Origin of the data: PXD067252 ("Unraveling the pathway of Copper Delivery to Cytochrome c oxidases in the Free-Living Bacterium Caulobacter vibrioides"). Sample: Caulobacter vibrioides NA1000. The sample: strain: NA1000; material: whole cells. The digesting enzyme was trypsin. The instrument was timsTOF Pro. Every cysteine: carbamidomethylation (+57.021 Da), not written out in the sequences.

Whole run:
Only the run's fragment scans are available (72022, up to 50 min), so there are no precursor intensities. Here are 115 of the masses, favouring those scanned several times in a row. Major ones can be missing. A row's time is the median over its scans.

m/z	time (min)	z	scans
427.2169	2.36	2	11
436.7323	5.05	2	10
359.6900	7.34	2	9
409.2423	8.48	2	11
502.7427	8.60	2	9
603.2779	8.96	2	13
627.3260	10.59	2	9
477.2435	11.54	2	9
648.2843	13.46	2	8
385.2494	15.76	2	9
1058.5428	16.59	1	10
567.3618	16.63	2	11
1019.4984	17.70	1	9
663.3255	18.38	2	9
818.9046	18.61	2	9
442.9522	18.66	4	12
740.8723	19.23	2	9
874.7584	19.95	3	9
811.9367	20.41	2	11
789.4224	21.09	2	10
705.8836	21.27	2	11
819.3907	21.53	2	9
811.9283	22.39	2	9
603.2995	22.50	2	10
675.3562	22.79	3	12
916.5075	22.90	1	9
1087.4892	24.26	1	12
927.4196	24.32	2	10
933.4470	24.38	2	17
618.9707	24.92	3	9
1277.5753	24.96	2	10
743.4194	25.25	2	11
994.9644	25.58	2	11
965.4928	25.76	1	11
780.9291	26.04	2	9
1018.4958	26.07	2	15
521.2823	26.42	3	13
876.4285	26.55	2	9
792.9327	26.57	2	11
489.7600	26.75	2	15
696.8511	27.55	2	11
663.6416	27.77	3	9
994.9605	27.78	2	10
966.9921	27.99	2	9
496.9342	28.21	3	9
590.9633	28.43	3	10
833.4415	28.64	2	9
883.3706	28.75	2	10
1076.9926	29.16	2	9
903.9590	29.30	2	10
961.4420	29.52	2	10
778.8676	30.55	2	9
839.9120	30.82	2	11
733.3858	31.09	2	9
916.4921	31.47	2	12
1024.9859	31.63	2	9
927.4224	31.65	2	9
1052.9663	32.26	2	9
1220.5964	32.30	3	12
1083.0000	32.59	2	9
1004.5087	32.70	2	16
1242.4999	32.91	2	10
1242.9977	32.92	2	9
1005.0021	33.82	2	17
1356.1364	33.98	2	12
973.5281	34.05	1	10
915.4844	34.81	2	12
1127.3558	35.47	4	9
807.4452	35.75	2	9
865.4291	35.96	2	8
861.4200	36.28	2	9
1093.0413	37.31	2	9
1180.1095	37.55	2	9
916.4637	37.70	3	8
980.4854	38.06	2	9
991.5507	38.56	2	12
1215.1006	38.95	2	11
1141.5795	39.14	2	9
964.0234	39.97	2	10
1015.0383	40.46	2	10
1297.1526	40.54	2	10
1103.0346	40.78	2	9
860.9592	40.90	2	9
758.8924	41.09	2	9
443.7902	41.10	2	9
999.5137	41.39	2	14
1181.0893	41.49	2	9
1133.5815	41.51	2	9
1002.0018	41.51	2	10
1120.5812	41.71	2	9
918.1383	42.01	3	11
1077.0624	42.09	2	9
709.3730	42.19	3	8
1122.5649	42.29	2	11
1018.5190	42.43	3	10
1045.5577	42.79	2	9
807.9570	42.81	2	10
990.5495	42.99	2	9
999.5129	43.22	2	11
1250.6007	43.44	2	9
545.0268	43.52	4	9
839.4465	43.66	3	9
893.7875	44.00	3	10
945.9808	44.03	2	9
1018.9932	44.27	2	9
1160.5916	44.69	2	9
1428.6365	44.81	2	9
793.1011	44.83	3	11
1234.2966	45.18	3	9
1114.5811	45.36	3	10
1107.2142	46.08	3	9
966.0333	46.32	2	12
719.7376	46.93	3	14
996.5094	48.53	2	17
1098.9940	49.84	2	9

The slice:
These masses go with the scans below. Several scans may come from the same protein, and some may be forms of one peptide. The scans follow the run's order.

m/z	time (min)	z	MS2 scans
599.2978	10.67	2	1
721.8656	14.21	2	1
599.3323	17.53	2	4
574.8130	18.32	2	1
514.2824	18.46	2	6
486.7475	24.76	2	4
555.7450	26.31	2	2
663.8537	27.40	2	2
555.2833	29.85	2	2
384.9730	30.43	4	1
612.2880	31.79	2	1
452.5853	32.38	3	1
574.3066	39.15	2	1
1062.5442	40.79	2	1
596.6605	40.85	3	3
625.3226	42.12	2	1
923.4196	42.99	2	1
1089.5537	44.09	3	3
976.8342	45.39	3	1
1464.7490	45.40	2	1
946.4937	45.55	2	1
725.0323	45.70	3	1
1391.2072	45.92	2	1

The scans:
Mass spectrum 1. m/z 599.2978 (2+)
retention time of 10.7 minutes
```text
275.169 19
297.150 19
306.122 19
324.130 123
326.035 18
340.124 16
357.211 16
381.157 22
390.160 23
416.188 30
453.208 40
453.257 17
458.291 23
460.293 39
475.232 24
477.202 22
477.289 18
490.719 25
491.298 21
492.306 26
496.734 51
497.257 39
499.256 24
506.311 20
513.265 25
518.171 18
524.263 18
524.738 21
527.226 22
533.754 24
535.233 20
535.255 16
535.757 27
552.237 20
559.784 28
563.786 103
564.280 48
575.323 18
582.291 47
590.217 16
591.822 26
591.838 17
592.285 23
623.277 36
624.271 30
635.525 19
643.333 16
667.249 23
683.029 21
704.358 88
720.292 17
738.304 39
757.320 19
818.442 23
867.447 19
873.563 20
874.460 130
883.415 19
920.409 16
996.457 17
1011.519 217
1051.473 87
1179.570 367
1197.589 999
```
Top candidate: ADHGLEDKGAGK
Estimated probability: 0.99
Runners-up: none
Ion assignments: y3 +AGK 275.169, y5 +KG 460.293, y6 +D 575.323, y7 +E 704.358, y9 +GL 874.460, y10 +H 1011.519, y11(2+) +D 563.786, b3 +ADH 324.130, b4 +G 381.157, b6 +LE 623.277, b7 +D 738.304, b11 1051.473, y10-18(2+) 497.257, b3-18 306.122, b7-18 720.292, b9-18(2+) 453.208, prec 1197.589

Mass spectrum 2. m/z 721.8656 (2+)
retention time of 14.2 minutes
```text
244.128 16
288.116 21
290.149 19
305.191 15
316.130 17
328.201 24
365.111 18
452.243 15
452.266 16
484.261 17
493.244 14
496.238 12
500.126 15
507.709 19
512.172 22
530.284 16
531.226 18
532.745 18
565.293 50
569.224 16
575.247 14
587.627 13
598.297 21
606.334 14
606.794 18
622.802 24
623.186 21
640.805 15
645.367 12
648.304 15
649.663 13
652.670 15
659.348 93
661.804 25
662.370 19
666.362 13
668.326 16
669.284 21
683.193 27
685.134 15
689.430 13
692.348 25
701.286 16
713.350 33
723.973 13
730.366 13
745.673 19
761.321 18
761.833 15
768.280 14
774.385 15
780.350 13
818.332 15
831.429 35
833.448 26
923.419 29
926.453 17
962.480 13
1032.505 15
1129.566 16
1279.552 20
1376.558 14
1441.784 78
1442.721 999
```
Top candidate: KDAPAETAPASASAR
Estimated probability: 0.90
Runners-up: none
Ion assignments: y7 659.348, y9 +TA 831.429, b2 +KD 244.128, b7 713.350, prec 1442.721

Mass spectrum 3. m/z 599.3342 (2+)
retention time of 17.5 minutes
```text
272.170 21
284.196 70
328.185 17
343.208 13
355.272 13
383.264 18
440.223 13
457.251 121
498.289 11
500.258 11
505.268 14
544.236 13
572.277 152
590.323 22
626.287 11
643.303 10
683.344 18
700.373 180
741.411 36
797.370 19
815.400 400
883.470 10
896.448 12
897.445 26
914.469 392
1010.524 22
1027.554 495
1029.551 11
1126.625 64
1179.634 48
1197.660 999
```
Top candidate: AVIVDKDNAPR
Estimated probability: 0.99
Runners-up: none
Ion assignments: y2 +PR 272.170, y3 +A 343.208, y4 +N 457.251, y5 +D 572.277, y6 +K 700.373, y7 +D 815.400, y8 +V 914.469, y9 +I 1027.554, y10 +V 1126.625, b3 +AVI 284.196, b4 +V 383.264, b5 +D 498.289, b7 +KD 741.411, y4-17 440.223, y6-17 683.344, y8-18 896.448, y8-17 897.445, y9-17 1010.524, y9-18(2+) 505.268, a4 355.272, prec-18(2+) 590.323, prec 1197.660, IVD internal 328.185

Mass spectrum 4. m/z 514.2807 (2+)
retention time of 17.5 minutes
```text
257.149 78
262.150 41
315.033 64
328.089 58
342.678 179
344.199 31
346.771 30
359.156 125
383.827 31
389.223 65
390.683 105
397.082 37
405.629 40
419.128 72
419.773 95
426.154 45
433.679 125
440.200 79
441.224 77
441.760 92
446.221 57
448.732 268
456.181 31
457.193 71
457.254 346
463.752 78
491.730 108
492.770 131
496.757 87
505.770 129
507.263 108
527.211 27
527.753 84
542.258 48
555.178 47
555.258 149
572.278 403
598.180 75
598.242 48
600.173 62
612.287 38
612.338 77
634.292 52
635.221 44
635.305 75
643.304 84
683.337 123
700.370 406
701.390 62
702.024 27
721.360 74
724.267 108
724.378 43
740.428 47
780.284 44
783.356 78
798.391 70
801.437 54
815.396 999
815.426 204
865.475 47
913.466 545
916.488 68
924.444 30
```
Against scan 3, this peptide measures about 170.11 Da lighter. The peaks in common include that scan's y4, y5, y6 and y7.
Top candidate: IVDKDNAPR
Estimated probability: 0.95
Runners-up: none
Ion assignments: y4 457.254, y5 +D 572.278, y6 +K 700.370, y7 +D 815.396, y5-17 555.258, y6-17 683.337, y8-18(2+) 448.732, prec-17(2+) 505.770, DKD internal 359.156

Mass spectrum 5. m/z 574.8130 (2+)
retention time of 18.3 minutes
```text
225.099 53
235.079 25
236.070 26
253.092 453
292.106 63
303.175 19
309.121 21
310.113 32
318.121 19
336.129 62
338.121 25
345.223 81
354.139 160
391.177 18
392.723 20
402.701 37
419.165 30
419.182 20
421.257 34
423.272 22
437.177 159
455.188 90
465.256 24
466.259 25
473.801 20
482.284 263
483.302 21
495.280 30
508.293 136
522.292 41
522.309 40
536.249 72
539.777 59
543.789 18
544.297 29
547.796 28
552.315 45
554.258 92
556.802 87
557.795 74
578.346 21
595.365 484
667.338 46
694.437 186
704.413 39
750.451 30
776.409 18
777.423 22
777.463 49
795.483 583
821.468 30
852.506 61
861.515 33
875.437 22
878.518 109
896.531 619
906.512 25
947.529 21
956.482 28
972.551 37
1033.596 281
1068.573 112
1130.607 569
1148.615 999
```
Top candidate: DHTTVLHAVR
Estimated probability: 0.99
Runners-up: none
Ion assignments: y3 +AVR 345.223, y4 +H 482.284, y5 +L 595.365, y6 +V 694.437, y7 +T 795.483, y8 +T 896.531, y9 +H 1033.596, b2 +DH 253.092, b3 +T 354.139, b4 +T 455.188, b5 +V 554.258, b6 +L 667.338, b7(2+) +H 402.701, b8 +A 875.437, y4-17 465.256, y5-17 578.346, y7-18 777.463, y8-18 878.518, y9-18(2+) 508.293, b2-18 235.079, b3-18 336.129, b4-18 437.177, b5-18 536.249, b9-18 956.482, a2 225.099, prec 1148.615, VLHA internal 421.257

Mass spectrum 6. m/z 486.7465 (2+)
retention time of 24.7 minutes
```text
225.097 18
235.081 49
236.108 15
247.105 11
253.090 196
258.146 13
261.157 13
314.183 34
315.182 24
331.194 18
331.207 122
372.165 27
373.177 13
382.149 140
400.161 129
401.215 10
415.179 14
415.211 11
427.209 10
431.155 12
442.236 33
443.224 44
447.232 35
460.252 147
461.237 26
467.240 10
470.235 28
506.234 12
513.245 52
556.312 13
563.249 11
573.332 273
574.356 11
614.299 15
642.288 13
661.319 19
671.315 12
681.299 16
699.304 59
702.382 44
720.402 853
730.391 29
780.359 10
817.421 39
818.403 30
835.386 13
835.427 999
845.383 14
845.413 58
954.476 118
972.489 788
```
Top candidate: HDFIEGVR
Estimated probability: 0.99
Runners-up: none
Ion assignments: y3 +GVR 331.207, y4 +E 460.252, y5 +I 573.332, y6 +F 720.402, y7 +D 835.427, b2 +HD 253.090, b3 +F 400.161, b4 +I 513.245, b5 +E 642.288, b6 +G 699.304, y3-17 314.183, y4-18 442.236, y4-17 443.224, y5-17 556.312, y6-18 702.382, y7-18 817.421, y7-17 818.403, b2-18 235.081, b3-18 382.149, b6-18 681.299, b7-18 780.359, a2 225.097, a3 372.165, a6 671.315, prec 972.489, FI internal 261.157

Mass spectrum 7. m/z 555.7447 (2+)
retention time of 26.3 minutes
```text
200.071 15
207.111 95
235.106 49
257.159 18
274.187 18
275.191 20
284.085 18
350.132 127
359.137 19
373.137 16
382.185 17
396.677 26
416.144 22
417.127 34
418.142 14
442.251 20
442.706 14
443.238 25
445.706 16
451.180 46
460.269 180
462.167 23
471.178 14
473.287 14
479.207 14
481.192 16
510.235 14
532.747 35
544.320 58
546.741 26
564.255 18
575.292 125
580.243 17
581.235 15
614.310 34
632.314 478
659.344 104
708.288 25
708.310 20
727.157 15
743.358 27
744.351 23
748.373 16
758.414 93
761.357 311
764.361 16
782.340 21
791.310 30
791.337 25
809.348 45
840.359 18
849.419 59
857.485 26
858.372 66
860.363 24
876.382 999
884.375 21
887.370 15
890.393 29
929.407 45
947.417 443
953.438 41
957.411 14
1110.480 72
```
Top candidate: YADEGDWVR
Estimated probability: 0.99
Runners-up: none
Ion assignments: y2 +VR 274.187, y3 +W 460.269, y4 +D 575.292, y5 +G 632.314, y6 +E 761.357, y7 +D 876.382, y8 +A 947.417, b2 +YA 235.106, b3 +D 350.132, y2-17 257.159, y3-17 443.238, y5-18 614.310, y7-18 858.372, y8-18 929.407, a2 207.111, prec-18(2+) 546.741, prec 1110.480, GDW internal 359.137, ADEG internal 373.137, DEGD internal 417.127

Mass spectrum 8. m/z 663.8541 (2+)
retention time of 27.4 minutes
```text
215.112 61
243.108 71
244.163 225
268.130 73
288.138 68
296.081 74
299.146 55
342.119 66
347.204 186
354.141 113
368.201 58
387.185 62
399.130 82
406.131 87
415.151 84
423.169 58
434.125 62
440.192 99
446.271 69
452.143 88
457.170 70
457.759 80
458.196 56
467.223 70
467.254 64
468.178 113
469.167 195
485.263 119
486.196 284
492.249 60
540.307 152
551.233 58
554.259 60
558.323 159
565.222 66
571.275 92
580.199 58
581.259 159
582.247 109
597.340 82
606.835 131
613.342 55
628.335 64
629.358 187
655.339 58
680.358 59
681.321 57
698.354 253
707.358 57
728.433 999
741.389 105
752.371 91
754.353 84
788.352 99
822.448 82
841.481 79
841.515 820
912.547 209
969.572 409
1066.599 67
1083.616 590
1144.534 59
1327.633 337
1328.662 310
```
Top candidate: none found

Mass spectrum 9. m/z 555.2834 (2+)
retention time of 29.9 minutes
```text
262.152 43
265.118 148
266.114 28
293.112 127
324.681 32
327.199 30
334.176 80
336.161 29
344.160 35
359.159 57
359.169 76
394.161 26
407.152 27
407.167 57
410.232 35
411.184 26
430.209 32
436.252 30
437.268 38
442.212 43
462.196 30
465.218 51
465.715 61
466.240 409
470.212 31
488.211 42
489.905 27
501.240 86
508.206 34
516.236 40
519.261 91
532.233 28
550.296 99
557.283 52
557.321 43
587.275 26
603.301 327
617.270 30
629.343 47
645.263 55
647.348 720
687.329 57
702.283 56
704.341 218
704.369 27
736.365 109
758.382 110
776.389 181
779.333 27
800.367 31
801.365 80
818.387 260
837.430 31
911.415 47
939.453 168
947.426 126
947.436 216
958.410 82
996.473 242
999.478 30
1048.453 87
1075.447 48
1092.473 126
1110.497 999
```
Top candidate: LGYEPNFAAK
Estimated probability: 0.99
Runners-up: none
Ion assignments: y4 436.252, y5 +N 550.296, y6 +P 647.348, y7 +E 776.389, y8 +Y 939.453, y9 +G 996.473, b3 +LGY 334.176, y7-18 758.382, PNF internal 359.169, PNFA internal 430.209, EPNF internal 488.211, PNFAA internal 501.240

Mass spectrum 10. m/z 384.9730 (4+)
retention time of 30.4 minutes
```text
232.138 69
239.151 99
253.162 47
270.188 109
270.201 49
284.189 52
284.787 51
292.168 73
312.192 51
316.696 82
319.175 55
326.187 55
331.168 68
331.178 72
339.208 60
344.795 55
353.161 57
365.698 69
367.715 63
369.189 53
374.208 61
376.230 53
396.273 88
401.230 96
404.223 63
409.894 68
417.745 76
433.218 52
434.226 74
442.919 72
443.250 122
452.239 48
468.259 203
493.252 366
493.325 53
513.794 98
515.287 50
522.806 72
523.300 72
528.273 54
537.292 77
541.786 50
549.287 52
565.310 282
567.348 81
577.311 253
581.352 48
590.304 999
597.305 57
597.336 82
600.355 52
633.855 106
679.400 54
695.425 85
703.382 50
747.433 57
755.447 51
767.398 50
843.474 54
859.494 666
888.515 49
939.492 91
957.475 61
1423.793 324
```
Top candidate: LPVRPDLRPGGFGR
Estimated probability: 0.98
Runners-up: none
Ion assignments: y2 +GR 232.138, y5 +GGF 493.252, y6 +P 590.304, y8 +LR 859.494, y11(3+) +RPD 409.894, y12(3+) +V 442.919, y13 +P 1423.793, RPD internal 369.189, VRPD internal 468.259, PVRPD internal 565.310

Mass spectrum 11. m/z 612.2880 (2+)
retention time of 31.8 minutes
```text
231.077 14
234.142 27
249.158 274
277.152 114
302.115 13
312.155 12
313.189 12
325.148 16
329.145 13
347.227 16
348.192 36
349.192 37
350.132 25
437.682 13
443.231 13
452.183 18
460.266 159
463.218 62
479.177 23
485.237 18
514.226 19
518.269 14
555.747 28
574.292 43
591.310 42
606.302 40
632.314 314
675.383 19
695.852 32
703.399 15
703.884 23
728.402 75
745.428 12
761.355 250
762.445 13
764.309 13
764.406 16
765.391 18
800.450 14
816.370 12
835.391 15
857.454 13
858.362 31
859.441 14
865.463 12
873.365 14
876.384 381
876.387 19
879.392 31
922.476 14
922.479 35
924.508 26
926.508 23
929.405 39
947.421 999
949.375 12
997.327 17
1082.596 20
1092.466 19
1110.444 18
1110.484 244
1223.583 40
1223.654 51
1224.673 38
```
Compared with scan 7, this peptide measures about 113.09 Da heavier. Shared peaks include scan 7's y3, y5, y6, y7 and y8. Shifted by that mass: scan 7's b2 to 348.192 (b3 here), b3 to 463.218 (b4 here).
Top candidate: LYADEGDWVR
Estimated probability: 0.99
Runners-up: none
Ion assignments: y3 +WVR 460.266, y5 +GD 632.314, y6 +E 761.355, y7 +D 876.384, y8 +A 947.421, y9 +Y 1110.484, y9(2+) 555.747, b2 +LY 277.152, b3 +A 348.192, b4 +D 463.218, b7 +EGD 764.309, y8-18 929.405, y9-18 1092.466, a2 249.158, DW internal 302.115, YAD internal 350.132, YADE internal 479.177

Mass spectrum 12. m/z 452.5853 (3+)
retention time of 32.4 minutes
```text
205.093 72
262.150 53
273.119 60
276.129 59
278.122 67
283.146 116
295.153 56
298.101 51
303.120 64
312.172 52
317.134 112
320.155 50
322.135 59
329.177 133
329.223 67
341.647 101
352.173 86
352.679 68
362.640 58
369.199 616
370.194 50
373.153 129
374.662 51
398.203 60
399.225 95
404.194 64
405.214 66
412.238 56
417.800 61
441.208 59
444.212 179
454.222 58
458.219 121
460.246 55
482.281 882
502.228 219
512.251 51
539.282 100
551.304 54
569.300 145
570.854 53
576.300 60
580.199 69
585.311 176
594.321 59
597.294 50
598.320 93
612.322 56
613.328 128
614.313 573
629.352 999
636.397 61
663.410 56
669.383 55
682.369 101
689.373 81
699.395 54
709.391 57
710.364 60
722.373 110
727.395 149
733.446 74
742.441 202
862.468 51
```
Top candidate: KEADGLIFLGHR
Estimated probability: 0.99
Runners-up: none
Ion assignments: y2 +HR 312.172, y3 +G 369.199, y4 +L 482.281, y5 +F 629.352, y6 +I 742.441, b3 +KEA 329.177, b4 +D 444.212, b6 +GL 614.313, b7 +I 727.395, y2-17 295.153, y3-17 352.173, y5-17 612.322, b6-17 597.294, b7-18 709.391, b7-17 710.364, DGLI internal 399.225

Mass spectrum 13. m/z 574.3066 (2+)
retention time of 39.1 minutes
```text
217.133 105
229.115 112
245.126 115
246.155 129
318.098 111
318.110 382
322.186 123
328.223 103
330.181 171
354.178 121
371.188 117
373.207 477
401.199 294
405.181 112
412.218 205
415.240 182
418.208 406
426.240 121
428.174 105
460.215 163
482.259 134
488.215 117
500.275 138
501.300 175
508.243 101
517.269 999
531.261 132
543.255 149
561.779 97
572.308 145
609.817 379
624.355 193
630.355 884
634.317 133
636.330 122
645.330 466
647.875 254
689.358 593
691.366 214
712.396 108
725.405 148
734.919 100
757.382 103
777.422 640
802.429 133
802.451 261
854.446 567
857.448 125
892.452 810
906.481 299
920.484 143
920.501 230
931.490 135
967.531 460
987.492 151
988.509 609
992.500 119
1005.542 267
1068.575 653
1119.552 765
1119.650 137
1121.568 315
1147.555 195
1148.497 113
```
Top candidate: AAIDFLVGDAR
Estimated probability: 0.99
Runners-up: none
Ion assignments: y2 +AR 246.155, y4 +GD 418.208, y5 +V 517.269, y6 +L 630.355, y7 +F 777.422, y8 +D 892.452, y9 +I 1005.542, b4 371.188, y9-17 988.509, b7-18 712.396
Probably co-isolated: GEMLAVMGELGMKPEK (3+, m/z 573.95): b3 318.110, y3 373.207, y4 501.300, y7 802.451, y8 931.490, y10 1119.552

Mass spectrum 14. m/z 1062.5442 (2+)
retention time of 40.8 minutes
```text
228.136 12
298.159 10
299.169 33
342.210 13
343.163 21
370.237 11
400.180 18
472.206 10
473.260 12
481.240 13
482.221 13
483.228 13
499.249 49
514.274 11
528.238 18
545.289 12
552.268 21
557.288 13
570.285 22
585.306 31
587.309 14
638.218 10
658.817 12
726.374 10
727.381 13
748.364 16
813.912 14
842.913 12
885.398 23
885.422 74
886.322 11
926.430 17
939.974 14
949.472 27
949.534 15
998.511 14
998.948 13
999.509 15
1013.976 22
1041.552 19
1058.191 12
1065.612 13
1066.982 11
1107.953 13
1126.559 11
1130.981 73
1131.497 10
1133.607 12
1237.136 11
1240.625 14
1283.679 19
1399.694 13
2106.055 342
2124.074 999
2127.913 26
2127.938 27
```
Top candidate: QVAAEAGVDTALIHYYFGAK
Estimated probability: 0.99
Runners-up: none
Ion assignments: y5 585.306, y6 +Y 748.364, y7 +H 885.422, y8 +I 998.511, y11 +TAL 1283.679, b2 +QV 228.136, b3 +A 299.169, b5 +AE 499.249, b6 +A 570.285, b8 +GV 726.374, b12 1126.559, y18-18(2+) 939.974, b5-18 481.240, b5-17 482.221, b6-18 552.268, b16-18(2+) 842.913, prec 2124.074, y8 iso1 999.509

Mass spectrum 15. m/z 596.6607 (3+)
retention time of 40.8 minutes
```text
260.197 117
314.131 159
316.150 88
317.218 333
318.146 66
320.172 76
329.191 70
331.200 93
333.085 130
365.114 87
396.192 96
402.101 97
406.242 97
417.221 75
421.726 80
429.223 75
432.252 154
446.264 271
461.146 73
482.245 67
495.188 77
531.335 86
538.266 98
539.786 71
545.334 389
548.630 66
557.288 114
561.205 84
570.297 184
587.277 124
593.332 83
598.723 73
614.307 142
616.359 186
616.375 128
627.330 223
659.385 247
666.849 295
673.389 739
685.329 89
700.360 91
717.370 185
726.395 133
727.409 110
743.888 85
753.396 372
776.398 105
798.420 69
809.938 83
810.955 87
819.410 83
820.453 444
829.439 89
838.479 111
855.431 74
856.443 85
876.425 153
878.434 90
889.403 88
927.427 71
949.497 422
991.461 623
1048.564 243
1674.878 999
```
Top candidate: LGIATHFVEFGAVEGLK
Estimated probability: 0.99
Runners-up: none
Ion assignments: y2 +LK 260.197, y3 +G 317.218, y4 +E 446.264, y5 +V 545.334, y6 +A 616.359, y7 +G 673.389, y8 +F 820.453, y9 +E 949.497, y10 +V 1048.564, y12(2+) +HF 666.849, y13(2+) +T 717.370, y16 +GIA 1674.878, b6 593.332, y14-18(2+) 743.888, y16-17(2+) 829.439

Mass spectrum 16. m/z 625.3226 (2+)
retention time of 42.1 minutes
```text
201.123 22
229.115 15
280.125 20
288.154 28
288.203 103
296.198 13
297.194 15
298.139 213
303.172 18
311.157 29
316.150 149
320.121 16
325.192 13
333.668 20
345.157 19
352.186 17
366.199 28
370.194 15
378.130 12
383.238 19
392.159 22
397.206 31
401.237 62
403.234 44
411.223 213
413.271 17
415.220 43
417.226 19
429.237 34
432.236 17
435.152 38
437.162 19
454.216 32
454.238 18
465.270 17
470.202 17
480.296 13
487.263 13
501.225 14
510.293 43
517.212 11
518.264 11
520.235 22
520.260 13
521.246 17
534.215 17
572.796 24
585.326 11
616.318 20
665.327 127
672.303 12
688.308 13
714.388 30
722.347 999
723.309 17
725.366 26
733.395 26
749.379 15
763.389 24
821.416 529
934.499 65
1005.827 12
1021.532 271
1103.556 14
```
Top candidate: DISLVGFDDIR
Estimated probability: 0.99
Runners-up: none
Ion assignments: y2 +IR 288.203, y3 +D 403.234, y4 +D 518.264, y5 +F 665.327, y6 +G 722.347, y7 +V 821.416, y8 +L 934.499, y9 +S 1021.532, b2 +DI 229.115, b3 +S 316.150, b4 +L 429.237, b6 +VG 585.326, y4-17 501.225, b3-18 298.139, b4-18 411.223, b5-18 510.293, b7-18 714.388, a2 201.123, a3 288.154, prec-18(2+) 616.318, FDD internal 378.130, GFDD internal 435.152

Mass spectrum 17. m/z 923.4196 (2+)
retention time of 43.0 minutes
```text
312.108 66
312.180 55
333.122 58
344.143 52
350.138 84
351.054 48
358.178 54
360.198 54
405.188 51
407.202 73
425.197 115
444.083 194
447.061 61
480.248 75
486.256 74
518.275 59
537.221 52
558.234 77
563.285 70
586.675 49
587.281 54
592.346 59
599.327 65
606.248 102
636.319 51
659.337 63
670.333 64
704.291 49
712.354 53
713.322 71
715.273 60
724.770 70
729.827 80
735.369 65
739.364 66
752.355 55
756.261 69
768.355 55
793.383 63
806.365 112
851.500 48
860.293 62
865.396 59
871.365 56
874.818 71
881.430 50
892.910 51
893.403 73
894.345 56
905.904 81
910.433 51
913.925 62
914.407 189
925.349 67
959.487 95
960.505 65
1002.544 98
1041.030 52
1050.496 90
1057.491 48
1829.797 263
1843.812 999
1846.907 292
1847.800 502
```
Top candidate: YEADGLFLMTVDSNN(deam)R
Estimated probability: 0.35
Runners-up: YEADGLFLMTVDSN(deam)NR [0.20]; something else [0.45]
Positional isomers that this scan does not fully resolve.
Ion assignments, assuming the first: y5 606.248, y7 +TV 806.365, y9 +LM 1050.496, y14-18(2+) 768.355, prec-18(2+) 914.407

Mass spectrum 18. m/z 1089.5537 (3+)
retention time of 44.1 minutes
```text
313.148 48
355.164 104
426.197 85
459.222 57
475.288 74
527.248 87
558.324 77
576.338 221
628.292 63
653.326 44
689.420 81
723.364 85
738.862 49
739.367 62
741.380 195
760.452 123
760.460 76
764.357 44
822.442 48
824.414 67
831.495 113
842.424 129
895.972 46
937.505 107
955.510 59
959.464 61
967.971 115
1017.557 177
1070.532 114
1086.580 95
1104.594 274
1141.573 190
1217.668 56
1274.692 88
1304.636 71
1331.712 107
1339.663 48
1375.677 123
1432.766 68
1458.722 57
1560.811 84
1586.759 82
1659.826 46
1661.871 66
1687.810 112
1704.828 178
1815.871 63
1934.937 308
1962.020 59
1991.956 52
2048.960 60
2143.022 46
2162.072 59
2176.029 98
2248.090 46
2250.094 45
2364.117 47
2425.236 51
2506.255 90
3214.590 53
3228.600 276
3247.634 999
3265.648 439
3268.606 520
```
Top candidate: not identified
A peptide near this m/z would explain some peaks: APDAATTLTLDAYATQTQTGGLSDAAALTNTLK (3+, m/z 1089.22): b4 355.164, b5 426.197, y4 475.288, b6 527.248, y5 576.338, b7 628.292, y6 689.420, b8 741.380, y7 760.460, y8 831.495, b9 842.424, b10 955.510, y10 1017.557, b11 1070.532, y11 1104.594, b12 1141.573, y12 1217.668, y13 1274.692, b13 1304.636, y14 1331.712, b14 1375.677, y15 1432.766, y17 1661.871, b19 1934.937, y20 1962.020, b20 1991.956, b22 2162.072, b24 2364.117

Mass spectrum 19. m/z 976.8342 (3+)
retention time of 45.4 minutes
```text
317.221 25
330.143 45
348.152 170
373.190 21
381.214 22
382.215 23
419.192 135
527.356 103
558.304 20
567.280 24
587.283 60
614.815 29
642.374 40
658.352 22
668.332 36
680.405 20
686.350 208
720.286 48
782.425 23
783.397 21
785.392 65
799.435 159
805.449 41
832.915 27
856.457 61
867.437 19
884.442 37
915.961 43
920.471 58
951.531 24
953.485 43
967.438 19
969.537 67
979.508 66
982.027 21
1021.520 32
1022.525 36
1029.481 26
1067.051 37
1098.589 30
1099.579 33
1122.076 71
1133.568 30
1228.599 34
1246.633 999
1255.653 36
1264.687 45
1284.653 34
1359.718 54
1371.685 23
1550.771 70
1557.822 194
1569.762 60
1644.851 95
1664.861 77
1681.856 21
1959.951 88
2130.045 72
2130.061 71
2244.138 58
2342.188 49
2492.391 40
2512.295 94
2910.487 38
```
Top candidate: EAFAPAVLGLEGESPTLPQTDYDPIVAK
Estimated probability: 0.99
Runners-up: none
Ion assignments: y3 +VAK 317.221, y5 +PI 527.356, y6 +D 642.374, y7 +Y 805.449, y8 +D 920.471, y9 +T 1021.520, y11 +PQ 1246.633, y12 +L 1359.718, y14 +PT 1557.822, y15 +S 1644.851, y17(2+) +GE 915.961, y18 +E 1959.951, y20 +GL 2130.061, y21(2+) +L 1122.076, y22 +V 2342.188, y24(2+) +PA 1255.653, b3 +EAF 348.152, b4 +A 419.192, b6 +PA 587.283, b7 +V 686.350, b8 +L 799.435, b9 +G 856.457, b10 +L 969.537, b11 +E 1098.589, b13 +GE 1284.653, b14 +S 1371.685, b16 +PT 1569.762, y11-18(2+) 614.815, b3-18 330.143, b10-18 951.531, b17-18 1664.861, a7 658.352, PQTDYD internal 720.286, y9 iso1 1022.525

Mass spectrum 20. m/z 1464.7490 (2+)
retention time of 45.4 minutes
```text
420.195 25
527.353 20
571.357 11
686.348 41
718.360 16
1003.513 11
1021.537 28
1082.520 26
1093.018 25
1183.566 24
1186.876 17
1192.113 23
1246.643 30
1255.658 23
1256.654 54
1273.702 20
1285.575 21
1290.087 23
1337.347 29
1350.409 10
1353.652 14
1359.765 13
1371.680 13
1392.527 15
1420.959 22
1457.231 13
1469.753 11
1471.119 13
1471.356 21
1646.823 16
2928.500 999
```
Same neutral mass as scan 19, in a different charge state and at about the same time. Shared peaks include that scan's b7, b14, y5, y9, y11 and y24(2+).
Top candidate: EAFAPAVLGLEGESPTLPQTDYDPIVAK
Estimated probability: 0.60
Runners-up: something else [0.40]
Ion assignments: y5 527.353, y9 1021.537, y11 +PQ 1246.643, y24(2+) 1255.658, b7 686.348, b14 1371.680, y9-18 1003.513, b14-18 1353.652, prec 2928.500

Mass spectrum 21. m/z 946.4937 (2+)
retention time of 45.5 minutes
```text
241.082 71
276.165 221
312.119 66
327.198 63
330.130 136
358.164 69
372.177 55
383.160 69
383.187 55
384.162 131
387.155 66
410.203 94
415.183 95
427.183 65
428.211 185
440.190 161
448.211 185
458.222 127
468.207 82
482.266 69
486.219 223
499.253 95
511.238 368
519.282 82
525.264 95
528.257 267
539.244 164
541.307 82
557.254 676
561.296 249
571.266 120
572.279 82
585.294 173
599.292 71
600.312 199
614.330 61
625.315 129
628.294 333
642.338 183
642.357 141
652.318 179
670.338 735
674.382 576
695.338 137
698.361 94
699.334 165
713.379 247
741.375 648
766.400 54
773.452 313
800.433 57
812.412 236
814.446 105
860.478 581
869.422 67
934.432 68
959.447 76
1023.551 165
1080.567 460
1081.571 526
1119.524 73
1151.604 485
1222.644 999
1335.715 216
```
Top candidate: GVEEAALAAGYSVLLGDTR
Estimated probability: 0.99
Runners-up: none
Ion assignments: y2 +TR 276.165, y4 +GD 448.211, y5 +L 561.296, y6 +L 674.382, y7 +V 773.452, y8 +S 860.478, y9 +Y 1023.551, y10 +G 1080.567, y11 +A 1151.604, y12 +A 1222.644, y13 +L 1335.715, b4 415.183, b5 +A 486.219, b6 +A 557.254, b7 +L 670.338, b8 +A 741.375, b9 +A 812.412, b10 +G 869.422, b12 +YS 1119.524, b5-18 468.207, b6-18 539.244, b7-18 652.318, a5 458.222, a8 713.379, EEA-18 internal 312.119, EEA internal 330.130, y10 iso1 1081.571

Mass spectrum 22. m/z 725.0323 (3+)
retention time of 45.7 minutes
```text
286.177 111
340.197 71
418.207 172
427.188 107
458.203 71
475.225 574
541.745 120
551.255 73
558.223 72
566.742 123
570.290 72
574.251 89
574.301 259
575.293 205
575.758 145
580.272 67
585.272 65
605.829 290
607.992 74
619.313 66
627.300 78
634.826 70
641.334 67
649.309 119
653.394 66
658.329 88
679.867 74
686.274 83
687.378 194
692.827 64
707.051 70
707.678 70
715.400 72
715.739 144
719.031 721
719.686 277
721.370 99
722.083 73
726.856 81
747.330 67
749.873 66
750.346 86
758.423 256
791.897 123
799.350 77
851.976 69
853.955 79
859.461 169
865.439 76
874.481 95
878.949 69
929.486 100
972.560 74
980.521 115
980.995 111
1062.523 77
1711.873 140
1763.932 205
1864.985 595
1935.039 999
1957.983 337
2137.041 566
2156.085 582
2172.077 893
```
Top candidate: QSTQEELFHTLTALVGEGGR
Estimated probability: 0.99
Runners-up: none
Ion assignments: y4 418.207, y5 +G 475.225, y6 +V 574.301, y7 +L 687.378, y8 +A 758.423, y9 +T 859.461, y10 +L 972.560, y12(2+) +HT 605.829, y18 1957.983, b5 574.251, y5-17 458.203, y16-17 1711.873, b4-18 427.188, b6-17 686.274, b7-17 799.350, b9-18(2+) 541.745, b11-17(2+) 649.309, b14-17(2+) 791.897, prec-18(3+) 719.031, LTA internal 286.177

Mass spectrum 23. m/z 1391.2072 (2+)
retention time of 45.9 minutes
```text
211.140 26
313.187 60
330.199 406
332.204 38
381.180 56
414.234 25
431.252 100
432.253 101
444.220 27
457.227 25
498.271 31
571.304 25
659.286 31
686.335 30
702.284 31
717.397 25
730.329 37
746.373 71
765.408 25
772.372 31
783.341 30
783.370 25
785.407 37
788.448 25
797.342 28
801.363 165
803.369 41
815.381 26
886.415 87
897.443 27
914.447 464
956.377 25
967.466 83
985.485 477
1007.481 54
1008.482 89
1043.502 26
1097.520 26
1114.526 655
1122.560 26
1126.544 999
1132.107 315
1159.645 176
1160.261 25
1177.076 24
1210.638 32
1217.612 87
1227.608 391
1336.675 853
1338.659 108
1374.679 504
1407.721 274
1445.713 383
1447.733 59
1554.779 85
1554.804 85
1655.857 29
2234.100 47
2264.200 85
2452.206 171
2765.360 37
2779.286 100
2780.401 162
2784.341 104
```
Top candidate: VEDVTDAALAEIFAPLPPGEEWTPLT
Estimated probability: 0.90
Runners-up: none
Ion assignments: y3 +PLT 330.199, y4 +T 431.252, y6 +EW 746.373, y10 1126.544, y12 +PL 1336.675, y13 +A 1407.721, y14 +F 1554.779, b6 659.286, b7 +A 730.329, b8 +A 801.363, b9 +L 914.447, b10 +A 985.485, b11 +E 1114.526, b12 +I 1227.608, b13 +F 1374.679, b14 +A 1445.713, b16 +PL 1655.857, b23 2452.206, b8-18 783.341, b10-18 967.466, PPGE internal 381.180, WTPL internal 498.271

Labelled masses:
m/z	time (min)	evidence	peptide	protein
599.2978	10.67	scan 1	ADHGLEDKGAGK	Histidinol-phosphatase (A0A0H3CA67)
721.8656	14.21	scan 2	KDAPAETAPASASAR	RND family efflux transporter, MFP subunit (A0A0H3CC02)
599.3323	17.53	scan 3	AVIVDKDNAPR	3-hydroxyisobutyryl-CoA hydrolase (A0A0H3C7V7)
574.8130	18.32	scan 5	DHTTVLHAVR	dnaA
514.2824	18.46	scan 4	IVDKDNAPR	3-hydroxyisobutyryl-CoA hydrolase (A0A0H3C7V7)
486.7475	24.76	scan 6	HDFIEGVR	3-hydroxyisobutyryl-CoA hydrolase (A0A0H3C7V7)
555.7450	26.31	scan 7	YADEGDWVR	RND family efflux transporter, MFP subunit (A0A0H3CC02)
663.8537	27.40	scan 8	unlabelled	-
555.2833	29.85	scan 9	LGYEPNFAAK	LacI-family transcriptional regulator (A0A0H3CA26)
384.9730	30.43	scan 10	LPVRPDLRPGGFGR	RND family efflux transporter, MFP subunit (A0A0H3CC02)
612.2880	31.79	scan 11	LYADEGDWVR	RND family efflux transporter, MFP subunit (A0A0H3CC02)
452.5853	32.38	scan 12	KEADGLIFLGHR	LacI-family transcriptional regulator (A0A0H3CA26)
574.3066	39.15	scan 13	AAIDFLVGDAR	Cyclopropane fatty acid synthase-like protein (A0A0H3CCT6)
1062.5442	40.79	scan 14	QVAAEAGVDTALIHYYFGAK	TetR-family transcriptional regulator (A0A0H3C524)
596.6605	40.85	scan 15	LGIATHFVEFGAVEGLK	3-hydroxyisobutyryl-CoA hydrolase (A0A0H3C7V7)
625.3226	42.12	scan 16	DISLVGFDDIR	LacI-family transcriptional regulator (A0A0H3CA26)
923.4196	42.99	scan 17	YEADGLFLMTVDSNN(deam)R (only a guess)	RND family efflux transporter, MFP subunit (A0A0H3CC02), if the peptide is right
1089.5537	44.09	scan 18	unlabelled	-
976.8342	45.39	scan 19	EAFAPAVLGLEGESPTLPQTDYDPIVAK	CHASE2 membrane receptor (A0A0H3C5X1)
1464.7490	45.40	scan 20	EAFAPAVLGLEGESPTLPQTDYDPIVAK (uncertain)	CHASE2 membrane receptor (A0A0H3C5X1), if the peptide is right
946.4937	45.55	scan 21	GVEEAALAAGYSVLLGDTR	LacI-family transcriptional regulator (A0A0H3CA26)
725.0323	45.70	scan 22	QSTQEELFHTLTALVGEGGR	dnaA
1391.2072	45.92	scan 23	VEDVTDAALAEIFAPLPPGEEWTPLT	3-hydroxyisobutyryl-CoA hydrolase (A0A0H3C7V7)

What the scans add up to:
- Scans 2, 7, 10 and 11: 4 peptides of RND family efflux transporter, MFP subunit (CCNA_03300, A0A0H3CC02). These scans cover residues 43-57, 99-108 and 271-284 of its 369 residues. Scan 17 may belong here too.
- Scans 3, 4, 6, 15 and 23: 5 peptides of 3-hydroxyisobutyryl-CoA hydrolase (CCNA_01414, A0A0H3C7V7). These scans cover residues 179-195, 301-319 and 325-350 of its 350 residues.
- Scans 5 and 22: 2 peptides of Chromosomal replication initiator protein DnaA (dnaA, B8GWW5). These scans cover residues 261-280 and 456-465 of its 490 residues.
- Scans 9, 12, 16 and 21: 4 peptides of LacI-family transcriptional regulator (CCNA_01699, A0A0H3CA26). These scans cover residues 43-52, 80-98, 114-125 and 267-277 of its 335 residues.